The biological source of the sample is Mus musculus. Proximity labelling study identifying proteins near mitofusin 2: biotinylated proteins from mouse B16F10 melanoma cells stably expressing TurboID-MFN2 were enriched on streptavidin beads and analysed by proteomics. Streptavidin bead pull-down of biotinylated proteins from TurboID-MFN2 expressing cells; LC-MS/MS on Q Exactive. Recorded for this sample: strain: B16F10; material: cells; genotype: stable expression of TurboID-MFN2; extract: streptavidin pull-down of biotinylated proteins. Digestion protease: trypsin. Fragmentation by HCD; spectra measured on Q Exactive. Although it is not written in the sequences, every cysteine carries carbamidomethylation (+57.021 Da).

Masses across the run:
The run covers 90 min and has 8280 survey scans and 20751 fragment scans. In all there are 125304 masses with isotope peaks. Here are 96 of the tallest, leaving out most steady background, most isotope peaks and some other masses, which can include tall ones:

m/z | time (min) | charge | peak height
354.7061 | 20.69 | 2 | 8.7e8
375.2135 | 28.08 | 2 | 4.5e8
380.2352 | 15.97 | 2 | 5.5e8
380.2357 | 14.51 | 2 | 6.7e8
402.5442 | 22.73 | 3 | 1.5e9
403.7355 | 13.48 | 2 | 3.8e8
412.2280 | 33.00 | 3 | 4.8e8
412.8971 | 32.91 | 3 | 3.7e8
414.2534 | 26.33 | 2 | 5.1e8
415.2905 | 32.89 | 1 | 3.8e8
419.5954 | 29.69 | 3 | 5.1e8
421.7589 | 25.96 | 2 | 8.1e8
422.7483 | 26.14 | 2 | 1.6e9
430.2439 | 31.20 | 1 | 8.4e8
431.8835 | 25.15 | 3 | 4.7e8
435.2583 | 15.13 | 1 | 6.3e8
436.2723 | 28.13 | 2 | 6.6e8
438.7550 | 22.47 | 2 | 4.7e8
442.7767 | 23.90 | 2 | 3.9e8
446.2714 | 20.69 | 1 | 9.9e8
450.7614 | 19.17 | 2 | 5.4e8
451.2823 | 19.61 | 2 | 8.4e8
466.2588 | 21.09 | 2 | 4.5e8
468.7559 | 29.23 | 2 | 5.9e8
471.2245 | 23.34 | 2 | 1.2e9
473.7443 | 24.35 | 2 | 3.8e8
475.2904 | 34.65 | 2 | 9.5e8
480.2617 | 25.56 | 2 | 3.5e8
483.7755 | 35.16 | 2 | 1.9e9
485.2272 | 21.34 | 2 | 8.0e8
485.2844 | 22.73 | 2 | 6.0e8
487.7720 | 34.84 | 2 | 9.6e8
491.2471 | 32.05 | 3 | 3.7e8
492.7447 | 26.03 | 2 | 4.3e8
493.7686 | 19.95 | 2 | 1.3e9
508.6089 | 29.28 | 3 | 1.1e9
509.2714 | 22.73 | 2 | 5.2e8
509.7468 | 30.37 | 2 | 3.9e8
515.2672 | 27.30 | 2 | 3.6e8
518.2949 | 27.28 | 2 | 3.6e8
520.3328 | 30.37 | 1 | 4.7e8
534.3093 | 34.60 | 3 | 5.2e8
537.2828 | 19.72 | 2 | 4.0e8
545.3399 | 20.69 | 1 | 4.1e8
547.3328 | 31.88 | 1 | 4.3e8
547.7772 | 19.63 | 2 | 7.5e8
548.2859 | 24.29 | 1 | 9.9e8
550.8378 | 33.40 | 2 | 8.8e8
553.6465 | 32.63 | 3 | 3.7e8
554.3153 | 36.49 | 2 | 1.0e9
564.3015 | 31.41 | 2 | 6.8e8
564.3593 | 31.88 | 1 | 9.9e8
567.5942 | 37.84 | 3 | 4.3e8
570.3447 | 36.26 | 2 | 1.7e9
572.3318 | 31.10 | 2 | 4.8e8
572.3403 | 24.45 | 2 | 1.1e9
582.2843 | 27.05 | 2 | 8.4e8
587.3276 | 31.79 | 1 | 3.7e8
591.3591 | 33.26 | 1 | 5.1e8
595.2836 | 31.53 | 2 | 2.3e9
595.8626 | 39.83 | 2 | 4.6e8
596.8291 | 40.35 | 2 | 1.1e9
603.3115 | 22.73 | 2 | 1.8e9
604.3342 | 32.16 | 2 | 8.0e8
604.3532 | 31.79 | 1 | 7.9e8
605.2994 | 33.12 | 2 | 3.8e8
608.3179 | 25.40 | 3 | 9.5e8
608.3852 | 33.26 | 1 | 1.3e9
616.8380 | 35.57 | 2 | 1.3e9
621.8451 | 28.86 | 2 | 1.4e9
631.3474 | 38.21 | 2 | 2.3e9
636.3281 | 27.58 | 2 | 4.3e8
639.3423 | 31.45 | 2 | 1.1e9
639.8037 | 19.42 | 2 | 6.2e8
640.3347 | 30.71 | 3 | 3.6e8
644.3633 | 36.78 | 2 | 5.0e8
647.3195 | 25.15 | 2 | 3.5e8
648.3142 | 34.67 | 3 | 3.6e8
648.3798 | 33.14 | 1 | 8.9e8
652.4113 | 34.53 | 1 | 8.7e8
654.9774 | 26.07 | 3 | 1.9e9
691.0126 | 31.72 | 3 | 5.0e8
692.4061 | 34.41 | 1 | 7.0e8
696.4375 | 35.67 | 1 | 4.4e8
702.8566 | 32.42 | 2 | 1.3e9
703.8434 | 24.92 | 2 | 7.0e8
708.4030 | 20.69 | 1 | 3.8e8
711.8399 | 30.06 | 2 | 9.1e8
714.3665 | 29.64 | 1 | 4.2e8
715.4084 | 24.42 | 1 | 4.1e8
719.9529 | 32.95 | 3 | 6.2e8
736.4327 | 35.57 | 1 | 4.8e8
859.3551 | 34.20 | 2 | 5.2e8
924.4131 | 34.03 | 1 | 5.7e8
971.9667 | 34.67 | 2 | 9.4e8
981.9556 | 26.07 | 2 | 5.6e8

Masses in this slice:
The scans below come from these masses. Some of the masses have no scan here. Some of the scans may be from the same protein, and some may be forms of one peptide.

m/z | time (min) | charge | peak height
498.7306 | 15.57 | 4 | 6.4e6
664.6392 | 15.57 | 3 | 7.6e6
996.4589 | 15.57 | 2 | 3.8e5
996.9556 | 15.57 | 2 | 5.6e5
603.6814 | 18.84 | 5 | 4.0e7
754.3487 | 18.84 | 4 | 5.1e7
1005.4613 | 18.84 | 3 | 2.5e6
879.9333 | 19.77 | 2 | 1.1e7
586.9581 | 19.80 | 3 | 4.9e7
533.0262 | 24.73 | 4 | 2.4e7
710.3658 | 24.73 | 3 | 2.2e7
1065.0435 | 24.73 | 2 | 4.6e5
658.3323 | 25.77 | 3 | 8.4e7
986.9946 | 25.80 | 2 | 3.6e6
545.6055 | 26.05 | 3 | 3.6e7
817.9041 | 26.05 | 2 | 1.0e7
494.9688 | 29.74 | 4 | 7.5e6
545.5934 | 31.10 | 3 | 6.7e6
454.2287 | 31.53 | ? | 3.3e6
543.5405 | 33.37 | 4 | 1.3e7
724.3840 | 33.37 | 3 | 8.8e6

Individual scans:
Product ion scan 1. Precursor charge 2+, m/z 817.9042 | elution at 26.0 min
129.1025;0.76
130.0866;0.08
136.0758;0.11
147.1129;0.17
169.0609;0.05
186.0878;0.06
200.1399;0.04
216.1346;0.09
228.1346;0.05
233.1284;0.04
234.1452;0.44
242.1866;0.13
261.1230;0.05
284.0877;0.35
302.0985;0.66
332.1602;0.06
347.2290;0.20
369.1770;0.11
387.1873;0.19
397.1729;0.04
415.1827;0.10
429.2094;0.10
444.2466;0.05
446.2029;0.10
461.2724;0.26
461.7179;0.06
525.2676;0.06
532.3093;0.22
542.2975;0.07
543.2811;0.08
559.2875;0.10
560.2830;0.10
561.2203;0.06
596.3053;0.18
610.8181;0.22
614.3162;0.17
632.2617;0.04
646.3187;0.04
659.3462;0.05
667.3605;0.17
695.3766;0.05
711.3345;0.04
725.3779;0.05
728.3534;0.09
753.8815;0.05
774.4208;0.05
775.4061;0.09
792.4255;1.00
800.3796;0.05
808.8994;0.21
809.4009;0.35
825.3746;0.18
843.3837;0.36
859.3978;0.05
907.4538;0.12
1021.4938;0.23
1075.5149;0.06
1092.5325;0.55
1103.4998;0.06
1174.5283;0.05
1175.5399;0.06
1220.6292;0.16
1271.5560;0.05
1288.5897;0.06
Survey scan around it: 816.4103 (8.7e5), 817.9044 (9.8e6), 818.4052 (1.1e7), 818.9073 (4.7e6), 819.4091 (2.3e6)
Putative IDs:
- EGDLKANDPYANLSK | very strong
Source protein: ATP-binding cassette sub-family F member 1 (Abcf1, Q6P542)
Interpreted peaks: y1-H2O = 129.10 | y1-NH3 = 130.09 | immonium Y = 136.08 | y1 = 147.11 | b2-H2O = 169.06 | int AN = 186.09 | int KA = 200.14 | y2-H2O = 216.13 | int NL = 228.13 | int PY-CO = 233.13 | y2 = 234.15 | int LK = 242.19 | int PY = 261.12 | b3-H2O = 284.09 | b3 = 302.10 | int PYA = 332.16 | y3 = 347.23 | a4 = 387.19 | b4-H2O = 397.17 | b4 = 415.18 | int KAND = 429.21 | y4-NH3 = 444.25 | int PYAN = 446.20 | y4 = 461.27 | b9-H2O^2+ = 461.72 | b5-H2O = 525.27 | y5 = 532.31 | b5 = 543.28 | int PYANL = 559.29 | b6-H2O = 596.31 | y11^2+ = 610.82 | b6 = 614.32 | int PYANLS = 646.32 | y12^2+ = 667.36 | y6 = 695.38 | b7-NH3 = 711.33 | b7 = 728.35 | y7-H2O = 774.42 | y7-NH3 = 775.41 | y7 = 792.43 | prec-H2O^2+ = 808.90 | prec-H2O^2+ M+1 = 809.40 | b8-H2O = 825.37 | b8 = 843.38 | y8 = 907.45 | y9 = 1021.49 | y10-NH3 = 1075.51 | y10 = 1092.53 | b10 = 1103.50 | b11 = 1174.53 | b11 M+1 = 1175.54 | y11 = 1220.63 | b12-NH3 = 1271.56 | b12 = 1288.59

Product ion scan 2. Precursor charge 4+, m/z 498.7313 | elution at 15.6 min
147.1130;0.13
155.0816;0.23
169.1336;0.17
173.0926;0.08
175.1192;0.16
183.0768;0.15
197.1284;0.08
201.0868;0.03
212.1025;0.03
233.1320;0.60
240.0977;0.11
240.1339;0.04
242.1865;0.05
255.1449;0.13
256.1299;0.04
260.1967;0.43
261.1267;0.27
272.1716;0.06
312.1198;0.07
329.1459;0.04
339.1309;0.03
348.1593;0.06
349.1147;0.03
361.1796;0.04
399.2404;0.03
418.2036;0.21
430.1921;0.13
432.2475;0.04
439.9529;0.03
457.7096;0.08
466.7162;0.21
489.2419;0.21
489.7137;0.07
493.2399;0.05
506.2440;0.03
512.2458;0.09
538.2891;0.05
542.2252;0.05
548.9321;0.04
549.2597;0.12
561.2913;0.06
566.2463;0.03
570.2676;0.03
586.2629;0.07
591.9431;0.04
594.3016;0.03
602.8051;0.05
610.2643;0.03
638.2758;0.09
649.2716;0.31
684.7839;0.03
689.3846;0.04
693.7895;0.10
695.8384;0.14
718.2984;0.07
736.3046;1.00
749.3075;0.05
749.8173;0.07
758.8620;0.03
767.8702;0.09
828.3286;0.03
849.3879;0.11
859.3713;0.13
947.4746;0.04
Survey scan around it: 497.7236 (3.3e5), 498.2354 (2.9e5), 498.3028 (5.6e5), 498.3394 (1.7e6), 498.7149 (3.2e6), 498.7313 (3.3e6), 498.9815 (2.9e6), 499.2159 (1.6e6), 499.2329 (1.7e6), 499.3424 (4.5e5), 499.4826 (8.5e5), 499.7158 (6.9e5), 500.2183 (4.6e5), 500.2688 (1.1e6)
Putative IDs:
- EAEQGSGEEKEEKEGDLK | very strong
Source protein: ATP-binding cassette sub-family F member 1 (Abcf1, Q6P542)
Interpreted peaks: y1 = 147.11 | a2 = 173.09 | b2-H2O = 183.08 | b2 = 201.09 | y2-H2O = 242.19 | y2 = 260.20 | b3-H2O = 312.12 | int AEQ = 329.15 | int KEGD = 430.19 | y4 = 432.25 | y13^3+ = 493.24 | y14^3+ = 512.25 | y9^2+ = 538.29 | y5 = 561.29 | y10-NH3^2+ = 594.30 | y10^2+ = 602.81 | y6 = 689.38 | y12^2+ = 695.84 | y14-H2O^2+ = 758.86 | y14^2+ = 767.87 | y8 = 947.47

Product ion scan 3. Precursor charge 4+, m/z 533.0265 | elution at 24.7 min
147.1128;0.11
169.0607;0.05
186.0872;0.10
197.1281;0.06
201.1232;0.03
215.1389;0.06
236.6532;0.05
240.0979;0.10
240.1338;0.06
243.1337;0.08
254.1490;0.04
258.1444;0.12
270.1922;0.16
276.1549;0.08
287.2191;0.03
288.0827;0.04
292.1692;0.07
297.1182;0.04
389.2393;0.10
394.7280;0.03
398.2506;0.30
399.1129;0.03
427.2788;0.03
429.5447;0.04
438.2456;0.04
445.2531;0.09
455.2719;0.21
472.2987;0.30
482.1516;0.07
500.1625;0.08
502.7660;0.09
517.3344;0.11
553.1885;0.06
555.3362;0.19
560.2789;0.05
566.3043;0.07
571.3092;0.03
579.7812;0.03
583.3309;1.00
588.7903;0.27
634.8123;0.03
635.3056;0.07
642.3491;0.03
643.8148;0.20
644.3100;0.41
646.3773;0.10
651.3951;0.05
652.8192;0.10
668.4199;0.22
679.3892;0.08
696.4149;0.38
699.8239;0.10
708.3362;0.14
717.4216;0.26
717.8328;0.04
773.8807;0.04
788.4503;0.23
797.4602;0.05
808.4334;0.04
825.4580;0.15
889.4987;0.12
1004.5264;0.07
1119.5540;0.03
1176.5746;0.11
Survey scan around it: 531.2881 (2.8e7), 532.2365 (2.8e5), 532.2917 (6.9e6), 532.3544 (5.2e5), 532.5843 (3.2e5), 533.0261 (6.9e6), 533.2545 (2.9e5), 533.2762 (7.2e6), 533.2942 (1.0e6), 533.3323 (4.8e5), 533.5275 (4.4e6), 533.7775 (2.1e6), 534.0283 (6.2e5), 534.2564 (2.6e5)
Putative IDs:
- RLQGQLEQGDDTAAEKLEK | very strong
Source protein: ATP-binding cassette sub-family F member 1 (Abcf1, Q6P542)
Interpreted peaks: y1 = 147.11 | int QG = 186.09 | int LE-CO = 215.14 | int LE = 243.13 | y2-H2O = 258.14 | b2 = 270.19 | y2 = 276.15 | int GDD = 288.08 | b5^2+ = 292.17 | y3 = 389.24 | y7^2+ = 394.73 | b3 = 398.25 | a4 = 427.28 | b4-NH3 = 438.25 | y8^2+ = 445.25 | b4 = 455.27 | y9^2+ = 502.77 | y4 = 517.33 | a5 = 555.34 | y10^2+ = 560.28 | b5-NH3 = 566.30 | y11-H2O^2+ = 579.78 | b5 = 583.33 | y11^2+ = 588.79 | y12-H2O^2+ = 643.81 | y12-NH3^2+ = 644.31 | y5 = 646.38 | y12^2+ = 652.82 | a6 = 668.42 | b6-NH3 = 679.39 | b6 = 696.41 | y13-H2O^2+ = 708.34 | y14^2+ = 773.88 | y7 = 788.45 | a7 = 797.46 | b7-NH3 = 808.43 | b7 = 825.46 | y8 = 889.50 | y9 = 1004.53 | y10 = 1119.55 | y11 = 1176.57

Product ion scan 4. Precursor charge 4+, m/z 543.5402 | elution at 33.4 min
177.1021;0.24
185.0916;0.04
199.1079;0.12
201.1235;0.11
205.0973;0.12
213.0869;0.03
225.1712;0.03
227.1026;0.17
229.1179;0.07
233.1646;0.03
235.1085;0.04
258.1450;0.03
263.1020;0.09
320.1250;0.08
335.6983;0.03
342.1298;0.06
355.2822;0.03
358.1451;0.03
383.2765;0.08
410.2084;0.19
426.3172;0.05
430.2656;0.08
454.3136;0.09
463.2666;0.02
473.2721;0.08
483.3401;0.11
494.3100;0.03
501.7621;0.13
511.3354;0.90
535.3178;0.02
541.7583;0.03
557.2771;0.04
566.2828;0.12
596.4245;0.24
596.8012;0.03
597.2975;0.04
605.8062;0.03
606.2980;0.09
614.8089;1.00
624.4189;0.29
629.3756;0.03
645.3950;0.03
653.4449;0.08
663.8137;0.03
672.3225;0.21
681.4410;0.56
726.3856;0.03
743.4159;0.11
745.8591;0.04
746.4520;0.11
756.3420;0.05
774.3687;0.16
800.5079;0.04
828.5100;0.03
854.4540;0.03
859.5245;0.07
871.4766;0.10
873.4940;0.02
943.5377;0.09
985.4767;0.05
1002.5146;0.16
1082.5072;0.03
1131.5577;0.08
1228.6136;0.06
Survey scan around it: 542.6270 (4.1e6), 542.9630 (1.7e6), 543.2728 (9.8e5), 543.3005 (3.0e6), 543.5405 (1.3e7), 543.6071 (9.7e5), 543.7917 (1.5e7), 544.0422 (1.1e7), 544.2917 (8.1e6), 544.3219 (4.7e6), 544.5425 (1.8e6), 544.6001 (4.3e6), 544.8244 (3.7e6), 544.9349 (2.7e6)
Putative IDs:
- RILAGLGFDPEMQNRPTQK | very strong
Source protein: ATP-binding cassette sub-family F member 1 (Abcf1, Q6P542)
Interpreted peaks: int GF-CO = 177.10 | int DP-CO = 185.09 | int PT = 199.11 | int GF = 205.10 | int DP = 213.09 | int PE = 227.10 | int FD-CO = 235.11 | y2-NH3 = 258.15 | int FD = 263.10 | int GFD = 320.13 | int DPE = 342.13 | a3 = 355.28 | int PEM = 358.15 | b3 = 383.28 | y10^3+ = 410.21 | a4 = 426.32 | b4 = 454.31 | b9-H2O^2+ = 463.27 | y4 = 473.27 | a5 = 483.34 | b5-NH3 = 494.31 | y8^2+ = 501.76 | b5 = 511.34 | y9-H2O^2+ = 557.28 | y9^2+ = 566.28 | a6 = 596.42 | y10-H2O^2+ = 605.81 | y10-NH3^2+ = 606.30 | y10^2+ = 614.81 | b6 = 624.42 | y5 = 629.38 | a7 = 653.44 | y11-NH3^2+ = 663.81 | y11^2+ = 672.32 | b7 = 681.44 | y6-NH3 = 726.39 | y6 = 743.42 | y12^2+ = 745.86 | int PEMQNR = 756.34 | y13^2+ = 774.37 | b8 = 828.51 | y7-NH3 = 854.45 | y7 = 871.48 | b9 = 943.54 | y8 = 1002.51 | y9 = 1131.56 | y10 = 1228.61

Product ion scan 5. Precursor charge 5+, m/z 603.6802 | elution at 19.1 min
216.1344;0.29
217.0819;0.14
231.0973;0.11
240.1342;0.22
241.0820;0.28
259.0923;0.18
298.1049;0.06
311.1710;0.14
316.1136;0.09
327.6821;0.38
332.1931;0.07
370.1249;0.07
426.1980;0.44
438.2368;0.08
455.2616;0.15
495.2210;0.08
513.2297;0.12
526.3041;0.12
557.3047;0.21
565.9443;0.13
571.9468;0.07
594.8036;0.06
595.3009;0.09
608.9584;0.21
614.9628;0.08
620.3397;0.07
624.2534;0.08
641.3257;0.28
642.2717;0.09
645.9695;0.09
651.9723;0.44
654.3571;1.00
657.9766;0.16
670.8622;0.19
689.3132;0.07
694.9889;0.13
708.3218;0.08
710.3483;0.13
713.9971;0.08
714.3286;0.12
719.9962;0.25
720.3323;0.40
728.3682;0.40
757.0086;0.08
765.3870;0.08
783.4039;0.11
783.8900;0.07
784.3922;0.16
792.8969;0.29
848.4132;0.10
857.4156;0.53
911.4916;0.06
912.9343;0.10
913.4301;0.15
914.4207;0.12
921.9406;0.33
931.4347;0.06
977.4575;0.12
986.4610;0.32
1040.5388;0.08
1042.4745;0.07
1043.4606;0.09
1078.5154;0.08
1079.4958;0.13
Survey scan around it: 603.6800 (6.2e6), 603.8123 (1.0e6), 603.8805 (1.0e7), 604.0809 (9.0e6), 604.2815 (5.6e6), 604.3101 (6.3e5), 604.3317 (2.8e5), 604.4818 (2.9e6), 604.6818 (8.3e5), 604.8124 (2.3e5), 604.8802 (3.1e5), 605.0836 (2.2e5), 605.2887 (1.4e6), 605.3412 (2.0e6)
Putative IDs:
- SKPAAADSEGEEEEEDTAKEKEPPQQGK | very strong
Source protein: ATP-binding cassette sub-family F member 1 (Abcf1, Q6P542)
Interpreted peaks: b2 = 216.13 | int SE = 217.08 | int EE-CO = 231.10 | int PAA = 240.13 | int EE-H2O = 241.08 | int EE = 259.09 | int EGE-H2O = 298.10 | int PAAA = 311.17 | int EGE = 316.11 | y6^2+ = 327.68 | y3 = 332.19 | int PAAAD = 426.20 | b5-NH3 = 438.24 | b5 = 455.26 | b11-H2O^2+ = 513.23 | b6 = 526.30 | y5 = 557.30 | y15^3+ = 571.95 | y16^3+ = 614.96 | y11^2+ = 620.34 | b7 = 641.33 | b13-H2O^2+ = 642.27 | y6 = 654.36 | y17^3+ = 657.98 | y12^2+ = 670.86 | b8-H2O = 710.35 | y19^3+ = 720.00 | y19^3+ M+1 = 720.33 | y7-H2O = 765.39 | y7 = 783.40 | y14-H2O^2+ = 783.89 | y14^2+ = 792.90 | y15-H2O^2+ = 848.41 | y8 = 911.49 | y16-H2O^2+ = 912.93 | y16-NH3^2+ = 913.43 | b10 = 914.42 | y16^2+ = 921.94 | y17-H2O^2+ = 977.46 | y17^2+ = 986.46 | y9 = 1040.54 | y18-NH3^2+ = 1042.47 | b11 = 1043.46 | y19^2+ = 1079.50

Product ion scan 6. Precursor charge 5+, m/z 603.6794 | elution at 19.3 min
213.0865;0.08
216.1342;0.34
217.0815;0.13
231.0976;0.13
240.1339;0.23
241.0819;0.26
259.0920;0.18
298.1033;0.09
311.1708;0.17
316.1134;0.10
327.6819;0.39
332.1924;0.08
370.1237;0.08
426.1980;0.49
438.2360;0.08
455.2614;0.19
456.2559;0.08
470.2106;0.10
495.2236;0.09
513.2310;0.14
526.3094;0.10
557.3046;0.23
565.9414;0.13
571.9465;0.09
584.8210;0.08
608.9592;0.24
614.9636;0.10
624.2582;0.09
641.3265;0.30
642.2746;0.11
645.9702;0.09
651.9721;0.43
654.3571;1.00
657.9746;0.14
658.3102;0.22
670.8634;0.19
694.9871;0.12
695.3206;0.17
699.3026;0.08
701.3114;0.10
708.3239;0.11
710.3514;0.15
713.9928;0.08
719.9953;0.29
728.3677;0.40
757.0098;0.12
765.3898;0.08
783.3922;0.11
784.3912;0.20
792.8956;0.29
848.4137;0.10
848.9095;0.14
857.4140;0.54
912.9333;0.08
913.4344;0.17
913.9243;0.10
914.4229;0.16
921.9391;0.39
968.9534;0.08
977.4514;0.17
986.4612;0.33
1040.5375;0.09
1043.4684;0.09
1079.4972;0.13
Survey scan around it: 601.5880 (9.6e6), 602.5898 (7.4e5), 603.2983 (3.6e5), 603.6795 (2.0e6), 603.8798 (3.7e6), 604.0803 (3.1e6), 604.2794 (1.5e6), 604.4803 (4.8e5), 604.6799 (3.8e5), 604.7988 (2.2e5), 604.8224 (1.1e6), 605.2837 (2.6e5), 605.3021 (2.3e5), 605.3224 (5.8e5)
The same precursor as scan 5 and at about the same time. The peaks in common include scan 5's y14^2+, y15^3+, y16^2+, y16^3+, y17^2+, y17^3+, y19^2+ and y19^3+.
Putative IDs:
- SKPAAADSEGEEEEEDTAKEKEPPQQGK | very strong
Source protein: ATP-binding cassette sub-family F member 1 (Abcf1, Q6P542)
Interpreted peaks: b2 = 216.13 | int SE = 217.08 | int EE-CO = 231.10 | int PAA = 240.13 | int EE-H2O = 241.08 | int EE = 259.09 | int EGE-H2O = 298.10 | int PAAA = 311.17 | int EGE = 316.11 | y6^2+ = 327.68 | y3 = 332.19 | int PAAAD = 426.20 | b5-NH3 = 438.24 | b5 = 455.26 | y8^2+ = 456.26 | b11-H2O^2+ = 513.23 | y5 = 557.30 | y15^3+ = 571.95 | y10^2+ = 584.82 | y16^3+ = 614.96 | b7 = 641.33 | b13-H2O^2+ = 642.27 | y6 = 654.36 | y17^3+ = 657.97 | y17^3+ M+1 = 658.31 | y12^2+ = 670.86 | b8-H2O = 710.35 | y19^3+ = 720.00 | y7-H2O = 765.39 | y7 = 783.39 | y14-NH3^2+ = 784.39 | y14^2+ = 792.90 | y15-H2O^2+ = 848.41 | y15-NH3^2+ = 848.91 | y16-H2O^2+ = 912.93 | y16-NH3^2+ = 913.43 | b10 = 914.42 | y16^2+ = 921.94 | y17-H2O^2+ = 977.45 | y17^2+ = 986.46 | y9 = 1040.54 | b11 = 1043.47 | y19^2+ = 1079.50

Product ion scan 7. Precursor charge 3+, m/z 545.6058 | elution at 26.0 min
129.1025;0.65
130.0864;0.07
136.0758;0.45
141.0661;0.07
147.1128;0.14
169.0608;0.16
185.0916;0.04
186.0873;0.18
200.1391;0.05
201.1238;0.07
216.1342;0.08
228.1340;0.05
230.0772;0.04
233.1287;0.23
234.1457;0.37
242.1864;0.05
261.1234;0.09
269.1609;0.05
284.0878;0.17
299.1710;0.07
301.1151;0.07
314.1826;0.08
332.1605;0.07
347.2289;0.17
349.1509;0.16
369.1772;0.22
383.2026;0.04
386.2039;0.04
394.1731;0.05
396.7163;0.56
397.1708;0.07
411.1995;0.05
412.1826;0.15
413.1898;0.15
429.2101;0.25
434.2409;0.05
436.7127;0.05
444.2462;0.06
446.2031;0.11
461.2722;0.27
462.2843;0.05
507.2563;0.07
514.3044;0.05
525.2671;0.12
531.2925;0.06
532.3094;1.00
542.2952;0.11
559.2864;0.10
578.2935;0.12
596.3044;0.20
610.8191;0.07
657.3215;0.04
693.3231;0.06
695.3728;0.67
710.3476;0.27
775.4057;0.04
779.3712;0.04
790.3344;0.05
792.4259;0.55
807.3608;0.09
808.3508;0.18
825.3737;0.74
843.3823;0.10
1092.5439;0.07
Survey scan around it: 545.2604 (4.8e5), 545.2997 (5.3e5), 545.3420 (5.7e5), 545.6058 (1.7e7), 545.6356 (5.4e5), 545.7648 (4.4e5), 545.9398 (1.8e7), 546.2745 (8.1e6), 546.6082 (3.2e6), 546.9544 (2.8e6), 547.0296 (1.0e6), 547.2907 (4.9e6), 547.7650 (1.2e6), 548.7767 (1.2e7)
The same neutral mass as scan 1, at another charge and at about the same time. Recurring here: scan 1's y1, y2, y3, y4, y5, y6, y7 and y11^2+.
Putative IDs:
- EGDLKANDPYANLSK | very strong
Source protein: ATP-binding cassette sub-family F member 1 (Abcf1, Q6P542)
Interpreted peaks: y1-H2O = 129.10 | y1-NH3 = 130.09 | immonium Y = 136.08 | y1 = 147.11 | b2-H2O = 169.06 | int AN = 186.09 | int KA = 200.14 | int LS = 201.12 | y2-H2O = 216.13 | int NL = 228.13 | int ND = 230.08 | int PY-CO = 233.13 | y2 = 234.15 | int LK = 242.19 | int PY = 261.12 | b3-H2O = 284.09 | int ANL = 299.17 | int AND = 301.12 | int KAN = 314.18 | int PYA = 332.16 | y3 = 347.23 | int YAN = 349.15 | int ANLS = 386.20 | y7^2+ = 396.72 | b4-H2O = 397.17 | b8-H2O^2+ = 413.19 | int KAND = 429.21 | y4-NH3 = 444.25 | int PYAN = 446.20 | y4 = 461.27 | y5-H2O = 514.30 | b5-H2O = 525.27 | y5 = 532.31 | int PYANL = 559.29 | b6-H2O = 596.30 | y11^2+ = 610.82 | y6 = 695.37 | b7-H2O = 710.35 | y7-NH3 = 775.41 | y7 = 792.43 | b8-H2O = 825.37 | b8 = 843.38

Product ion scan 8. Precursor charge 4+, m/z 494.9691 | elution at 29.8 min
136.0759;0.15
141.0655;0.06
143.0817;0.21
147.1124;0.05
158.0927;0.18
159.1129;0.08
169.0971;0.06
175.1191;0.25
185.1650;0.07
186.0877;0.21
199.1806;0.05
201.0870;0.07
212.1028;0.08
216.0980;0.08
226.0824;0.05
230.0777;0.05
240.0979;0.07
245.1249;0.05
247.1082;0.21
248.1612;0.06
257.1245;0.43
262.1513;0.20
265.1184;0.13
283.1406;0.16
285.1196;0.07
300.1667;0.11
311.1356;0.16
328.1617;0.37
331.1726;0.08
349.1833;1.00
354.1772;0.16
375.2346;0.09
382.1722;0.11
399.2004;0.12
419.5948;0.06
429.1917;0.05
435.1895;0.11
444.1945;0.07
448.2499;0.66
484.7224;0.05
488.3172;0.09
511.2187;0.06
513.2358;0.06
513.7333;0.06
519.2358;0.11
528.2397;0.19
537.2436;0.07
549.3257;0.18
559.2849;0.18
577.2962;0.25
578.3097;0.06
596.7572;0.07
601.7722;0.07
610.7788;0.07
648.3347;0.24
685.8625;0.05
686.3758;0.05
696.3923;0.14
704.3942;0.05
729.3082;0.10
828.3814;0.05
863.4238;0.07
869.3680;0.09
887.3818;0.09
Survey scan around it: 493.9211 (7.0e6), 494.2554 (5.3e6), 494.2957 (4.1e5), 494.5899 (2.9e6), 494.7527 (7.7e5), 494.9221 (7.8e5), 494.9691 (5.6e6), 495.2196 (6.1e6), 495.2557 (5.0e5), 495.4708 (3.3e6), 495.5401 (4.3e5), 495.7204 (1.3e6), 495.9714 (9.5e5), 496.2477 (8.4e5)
Putative IDs: no reliable match

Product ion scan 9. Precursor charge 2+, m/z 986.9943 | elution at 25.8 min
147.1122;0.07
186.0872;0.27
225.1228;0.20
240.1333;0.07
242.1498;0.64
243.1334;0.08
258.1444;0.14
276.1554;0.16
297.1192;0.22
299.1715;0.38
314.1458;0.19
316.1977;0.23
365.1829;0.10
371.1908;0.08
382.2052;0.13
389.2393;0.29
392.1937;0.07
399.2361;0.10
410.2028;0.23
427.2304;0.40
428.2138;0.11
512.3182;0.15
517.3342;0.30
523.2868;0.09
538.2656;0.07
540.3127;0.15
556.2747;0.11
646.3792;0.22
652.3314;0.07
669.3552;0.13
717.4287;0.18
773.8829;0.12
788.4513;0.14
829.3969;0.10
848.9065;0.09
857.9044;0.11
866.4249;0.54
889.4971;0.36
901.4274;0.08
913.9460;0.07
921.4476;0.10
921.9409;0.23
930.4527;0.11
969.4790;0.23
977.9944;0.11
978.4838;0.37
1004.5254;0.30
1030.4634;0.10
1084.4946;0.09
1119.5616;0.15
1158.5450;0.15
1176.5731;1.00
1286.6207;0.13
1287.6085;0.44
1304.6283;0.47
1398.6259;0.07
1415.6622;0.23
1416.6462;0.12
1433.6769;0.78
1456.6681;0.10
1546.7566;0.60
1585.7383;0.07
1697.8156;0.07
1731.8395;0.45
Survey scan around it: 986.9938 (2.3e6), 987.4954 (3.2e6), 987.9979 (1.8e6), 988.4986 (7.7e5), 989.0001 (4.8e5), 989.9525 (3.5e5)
Relative to scan 3, this peptide measures about 156.10 Da lighter. The peaks in common include scan 3's y4, y5, y7, y8, y9, y10, y11 and y14^2+. Moved by the same mass: scan 3's b3 to 242.15 (b2 here), b4 to 299.17 (b3 here), b5 to 427.23 (b4 here), b6 to 540.31 (b5 here), b7 to 669.36 (b6 here).
Putative IDs:
- LQGQLEQGDDTAAEKLEK | very strong
Source protein: ATP-binding cassette sub-family F member 1 (Abcf1, Q6P542)
Interpreted peaks: y1 = 147.11 | int QG = 186.09 | b2-NH3 = 225.12 | b2 = 242.15 | int LE = 243.13 | y2-H2O = 258.14 | y2 = 276.16 | b3 = 299.17 | int QGQ = 314.15 | int QLE = 371.19 | y3 = 389.24 | a4 = 399.24 | b4-NH3 = 410.20 | b4 = 427.23 | int GQLE = 428.21 | a5 = 512.32 | y4 = 517.33 | b5-NH3 = 523.29 | b5 = 540.31 | y5 = 646.38 | b6-NH3 = 652.33 | b6 = 669.36 | y14^2+ = 773.88 | y7 = 788.45 | y15-NH3^2+ = 829.40 | y16-NH3^2+ = 857.90 | y16^2+ = 866.42 | y8 = 889.50 | b17^2+ = 913.95 | y17-H2O^2+ = 921.45 | y17-NH3^2+ = 921.94 | y17^2+ = 930.45 | prec-H2O^2+ = 977.99 | prec-NH3^2+ = 978.48 | y9 = 1004.53 | b10 = 1084.49 | y10 = 1119.56 | y11 = 1176.57 | y12-H2O = 1286.62 | y12-NH3 = 1287.61 | y12 = 1304.63 | y13-H2O = 1415.66 | y13-NH3 = 1416.65 | y13 = 1433.68 | b14 = 1456.67 | y14 = 1546.76 | b16 = 1697.82 | y16 = 1731.84

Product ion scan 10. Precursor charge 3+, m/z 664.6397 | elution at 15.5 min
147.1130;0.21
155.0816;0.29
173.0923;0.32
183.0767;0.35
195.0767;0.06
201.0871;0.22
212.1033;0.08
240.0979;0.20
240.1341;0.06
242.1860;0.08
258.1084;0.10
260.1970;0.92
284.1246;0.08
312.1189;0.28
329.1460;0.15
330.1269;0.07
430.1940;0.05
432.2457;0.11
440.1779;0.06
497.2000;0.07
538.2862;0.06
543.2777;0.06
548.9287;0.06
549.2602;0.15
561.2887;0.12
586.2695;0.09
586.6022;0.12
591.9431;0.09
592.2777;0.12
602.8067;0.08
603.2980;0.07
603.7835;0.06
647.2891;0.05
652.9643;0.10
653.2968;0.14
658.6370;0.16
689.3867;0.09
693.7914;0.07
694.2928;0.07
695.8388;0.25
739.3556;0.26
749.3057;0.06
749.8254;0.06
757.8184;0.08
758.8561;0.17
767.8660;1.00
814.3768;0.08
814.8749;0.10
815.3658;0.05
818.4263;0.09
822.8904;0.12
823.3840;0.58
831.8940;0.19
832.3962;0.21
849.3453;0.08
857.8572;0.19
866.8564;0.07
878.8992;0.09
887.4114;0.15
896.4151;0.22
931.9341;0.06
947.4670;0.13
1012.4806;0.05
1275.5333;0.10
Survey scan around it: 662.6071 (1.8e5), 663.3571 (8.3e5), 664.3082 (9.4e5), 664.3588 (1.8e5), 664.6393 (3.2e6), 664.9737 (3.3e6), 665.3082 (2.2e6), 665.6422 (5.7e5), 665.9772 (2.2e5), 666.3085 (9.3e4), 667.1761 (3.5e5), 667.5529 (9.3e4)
The same neutral mass as scan 2, at another charge and at about the same time. The peaks in common include scan 2's y4, y5, y6, y8, y9^2+, y10^2+, y12^2+ and y14^2+.
Putative IDs:
- EAEQGSGEEKEEKEGDLK | very strong
Source protein: ATP-binding cassette sub-family F member 1 (Abcf1, Q6P542)
Interpreted peaks: y1 = 147.11 | a2 = 173.09 | b2-H2O = 183.08 | b2 = 201.09 | int EQ-H2O = 240.10 | y2-H2O = 242.19 | int EQ = 258.11 | y2 = 260.20 | b3-H2O = 312.12 | int AEQ = 329.15 | b3 = 330.13 | int KEGD = 430.19 | y4 = 432.25 | b4-H2O = 440.18 | b5-H2O = 497.20 | y9^2+ = 538.29 | y5-H2O = 543.28 | y5 = 561.29 | y10^2+ = 602.81 | prec-H2O^3+ = 658.64 | y6 = 689.39 | y12^2+ = 695.84 | y13^2+ = 739.36 | y14-H2O^2+ = 758.86 | y14^2+ = 767.87 | y7 = 818.43 | y15-H2O^2+ = 822.89 | y15-NH3^2+ = 823.38 | y15^2+ = 831.89 | y15^2+ M+1 = 832.40 | b16-H2O^2+ = 857.86 | b16^2+ = 866.86 | y16-H2O^2+ = 887.41 | y16^2+ = 896.42 | y17^2+ = 931.93 | y8 = 947.47

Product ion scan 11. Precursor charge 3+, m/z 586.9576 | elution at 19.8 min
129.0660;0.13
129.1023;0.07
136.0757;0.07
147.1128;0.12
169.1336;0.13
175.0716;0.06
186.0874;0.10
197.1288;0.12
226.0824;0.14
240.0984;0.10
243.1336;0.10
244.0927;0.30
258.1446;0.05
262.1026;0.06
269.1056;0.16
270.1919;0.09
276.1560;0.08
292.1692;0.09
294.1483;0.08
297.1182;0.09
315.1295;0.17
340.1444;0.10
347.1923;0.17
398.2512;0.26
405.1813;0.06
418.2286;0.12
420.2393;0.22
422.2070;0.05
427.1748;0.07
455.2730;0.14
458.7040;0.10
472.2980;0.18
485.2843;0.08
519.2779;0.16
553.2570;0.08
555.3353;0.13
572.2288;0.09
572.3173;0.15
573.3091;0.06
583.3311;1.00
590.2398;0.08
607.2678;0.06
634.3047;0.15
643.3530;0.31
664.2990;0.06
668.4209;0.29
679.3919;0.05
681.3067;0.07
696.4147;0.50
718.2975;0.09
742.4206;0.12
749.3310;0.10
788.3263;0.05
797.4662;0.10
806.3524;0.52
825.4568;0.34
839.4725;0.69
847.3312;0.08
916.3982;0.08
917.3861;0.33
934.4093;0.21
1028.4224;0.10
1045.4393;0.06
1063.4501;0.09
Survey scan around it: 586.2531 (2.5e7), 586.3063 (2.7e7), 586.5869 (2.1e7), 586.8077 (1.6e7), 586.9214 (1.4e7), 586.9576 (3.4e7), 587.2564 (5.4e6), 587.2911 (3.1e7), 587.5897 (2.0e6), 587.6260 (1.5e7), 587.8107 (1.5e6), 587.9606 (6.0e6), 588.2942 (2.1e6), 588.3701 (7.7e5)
Relative to scan 3, the neutral mass is about 370.23 Da lighter. Recurring here: scan 3's b3, b4, b5, b5^2+, b6, b7, y1 and y2. Moved by the same mass: that scan's y7 to 418.23 (y4 here), y8 to 519.28 (y5 here), y9 to 634.30 (y6 here), y10 to 749.33 (y7 here), y11 to 806.35 (y8 here).
Putative IDs:
- RLQGQLEQGDDTAAEK | very strong
Source protein: ATP-binding cassette sub-family F member 1 (Abcf1, Q6P542)
Interpreted peaks: y1-H2O = 129.10 | y1 = 147.11 | int QG = 186.09 | int LE = 243.13 | y2-H2O = 258.14 | b2 = 270.19 | y2 = 276.16 | b5^2+ = 292.17 | int EQG-H2O = 297.12 | int EQG = 315.13 | y3 = 347.19 | b3 = 398.25 | y4 = 418.23 | b4 = 455.27 | y9-H2O^2+ = 458.70 | y5 = 519.28 | a5 = 555.34 | b5 = 583.33 | y6 = 634.30 | a6 = 668.42 | b6-NH3 = 679.39 | y13^2+ = 681.31 | b6 = 696.41 | y7 = 749.33 | a7 = 797.47 | y8 = 806.35 | b7 = 825.46 | y9-H2O = 916.40 | y9-NH3 = 917.39 | y9 = 934.41 | y10-H2O = 1045.44 | y10 = 1063.45
Probable co-eluting peptide: SSSAPVASPNVR (2+), giving b2 = 175.07 | b3 = 262.10 | y4 = 485.28 | y5 = 572.32 | y6 = 643.35 | y7 = 742.42 | y8 = 839.47

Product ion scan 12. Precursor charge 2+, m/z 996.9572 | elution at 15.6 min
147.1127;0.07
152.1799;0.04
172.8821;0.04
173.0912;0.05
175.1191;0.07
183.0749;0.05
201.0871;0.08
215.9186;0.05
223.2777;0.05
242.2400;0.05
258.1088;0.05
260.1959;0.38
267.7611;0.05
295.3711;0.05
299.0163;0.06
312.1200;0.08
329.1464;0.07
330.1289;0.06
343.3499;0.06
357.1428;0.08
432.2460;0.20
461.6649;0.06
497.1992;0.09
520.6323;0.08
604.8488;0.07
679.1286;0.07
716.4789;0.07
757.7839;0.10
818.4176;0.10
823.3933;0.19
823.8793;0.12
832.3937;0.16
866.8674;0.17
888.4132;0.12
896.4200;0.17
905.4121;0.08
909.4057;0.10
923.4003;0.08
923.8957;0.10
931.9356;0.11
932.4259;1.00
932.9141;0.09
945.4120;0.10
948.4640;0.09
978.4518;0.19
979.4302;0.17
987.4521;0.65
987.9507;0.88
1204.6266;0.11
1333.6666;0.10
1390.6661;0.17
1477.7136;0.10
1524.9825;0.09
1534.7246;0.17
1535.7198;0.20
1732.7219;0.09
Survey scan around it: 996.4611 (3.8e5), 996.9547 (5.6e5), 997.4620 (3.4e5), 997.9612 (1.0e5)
Putative IDs:
- EAEQGSGEEKEEKEGDLK with an M+1 precursor | very strong
Source protein: ATP-binding cassette sub-family F member 1 (Abcf1, Q6P542)
Interpreted peaks: y1 = 147.11 | a2 = 173.09 | b2-H2O = 183.07 | b2 = 201.09 | int EQ = 258.11 | y2 = 260.20 | b3-H2O = 312.12 | int AEQ = 329.15 | b3 = 330.13 | y4 = 432.25 | b5-H2O = 497.20 | y7 = 818.42 | y15-NH3^2+ = 823.39 | b16^2+ = 866.87 | y16^2+ = 896.42 | b17^2+ = 923.40 | b17^2+ M+1 = 923.90 | y17^2+ = 931.94 | prec-H2O^2+ = 987.45 | prec-NH3^2+ = 987.95 | y10 = 1204.63 | y11 = 1333.67 | y12 = 1390.67 | y13 = 1477.71 | y14 = 1534.72 | y14 M+1 = 1535.72 | b16 = 1732.72

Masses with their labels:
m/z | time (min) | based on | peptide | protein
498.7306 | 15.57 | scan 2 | EAEQGSGEEKEEKEGDLK | Abcf1
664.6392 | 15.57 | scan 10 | EAEQGSGEEKEEKEGDLK | Abcf1
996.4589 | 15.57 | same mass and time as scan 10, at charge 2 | EAEQGSGEEKEEKEGDLK | Abcf1
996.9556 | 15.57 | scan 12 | EAEQGSGEEKEEKEGDLK with an M+1 precursor | Abcf1
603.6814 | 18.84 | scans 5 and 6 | SKPAAADSEGEEEEEDTAKEKEPPQQGK | Abcf1
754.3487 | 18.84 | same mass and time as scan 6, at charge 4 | SKPAAADSEGEEEEEDTAKEKEPPQQGK | Abcf1
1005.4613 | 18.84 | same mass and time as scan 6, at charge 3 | SKPAAADSEGEEEEEDTAKEKEPPQQGK | Abcf1
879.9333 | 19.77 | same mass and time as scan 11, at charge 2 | RLQGQLEQGDDTAAEK | Abcf1
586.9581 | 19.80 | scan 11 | RLQGQLEQGDDTAAEK | Abcf1
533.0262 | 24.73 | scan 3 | RLQGQLEQGDDTAAEKLEK | Abcf1
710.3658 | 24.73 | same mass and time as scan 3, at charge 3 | RLQGQLEQGDDTAAEKLEK | Abcf1
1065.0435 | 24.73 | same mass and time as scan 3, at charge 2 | RLQGQLEQGDDTAAEKLEK | Abcf1
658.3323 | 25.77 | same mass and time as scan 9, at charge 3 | LQGQLEQGDDTAAEKLEK | Abcf1
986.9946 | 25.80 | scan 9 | LQGQLEQGDDTAAEKLEK | Abcf1
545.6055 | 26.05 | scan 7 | EGDLKANDPYANLSK | Abcf1
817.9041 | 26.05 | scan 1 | EGDLKANDPYANLSK | Abcf1
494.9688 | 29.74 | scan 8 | unassigned | -
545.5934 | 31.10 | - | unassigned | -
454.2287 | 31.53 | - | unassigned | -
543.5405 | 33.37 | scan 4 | RILAGLGFDPEMQNRPTQK | Abcf1
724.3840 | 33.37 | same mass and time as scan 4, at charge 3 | RILAGLGFDPEMQNRPTQK | Abcf1

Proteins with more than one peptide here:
- Scans 1, 2, 3, 4, 5, 6, 7, 9, 10, 11 and 12: 7 peptides of ATP-binding cassette sub-family F member 1 (Abcf1, Q6P542). These scans cover residues 187-214, 220-247, 388-406 and 425-443 of its 837 residues.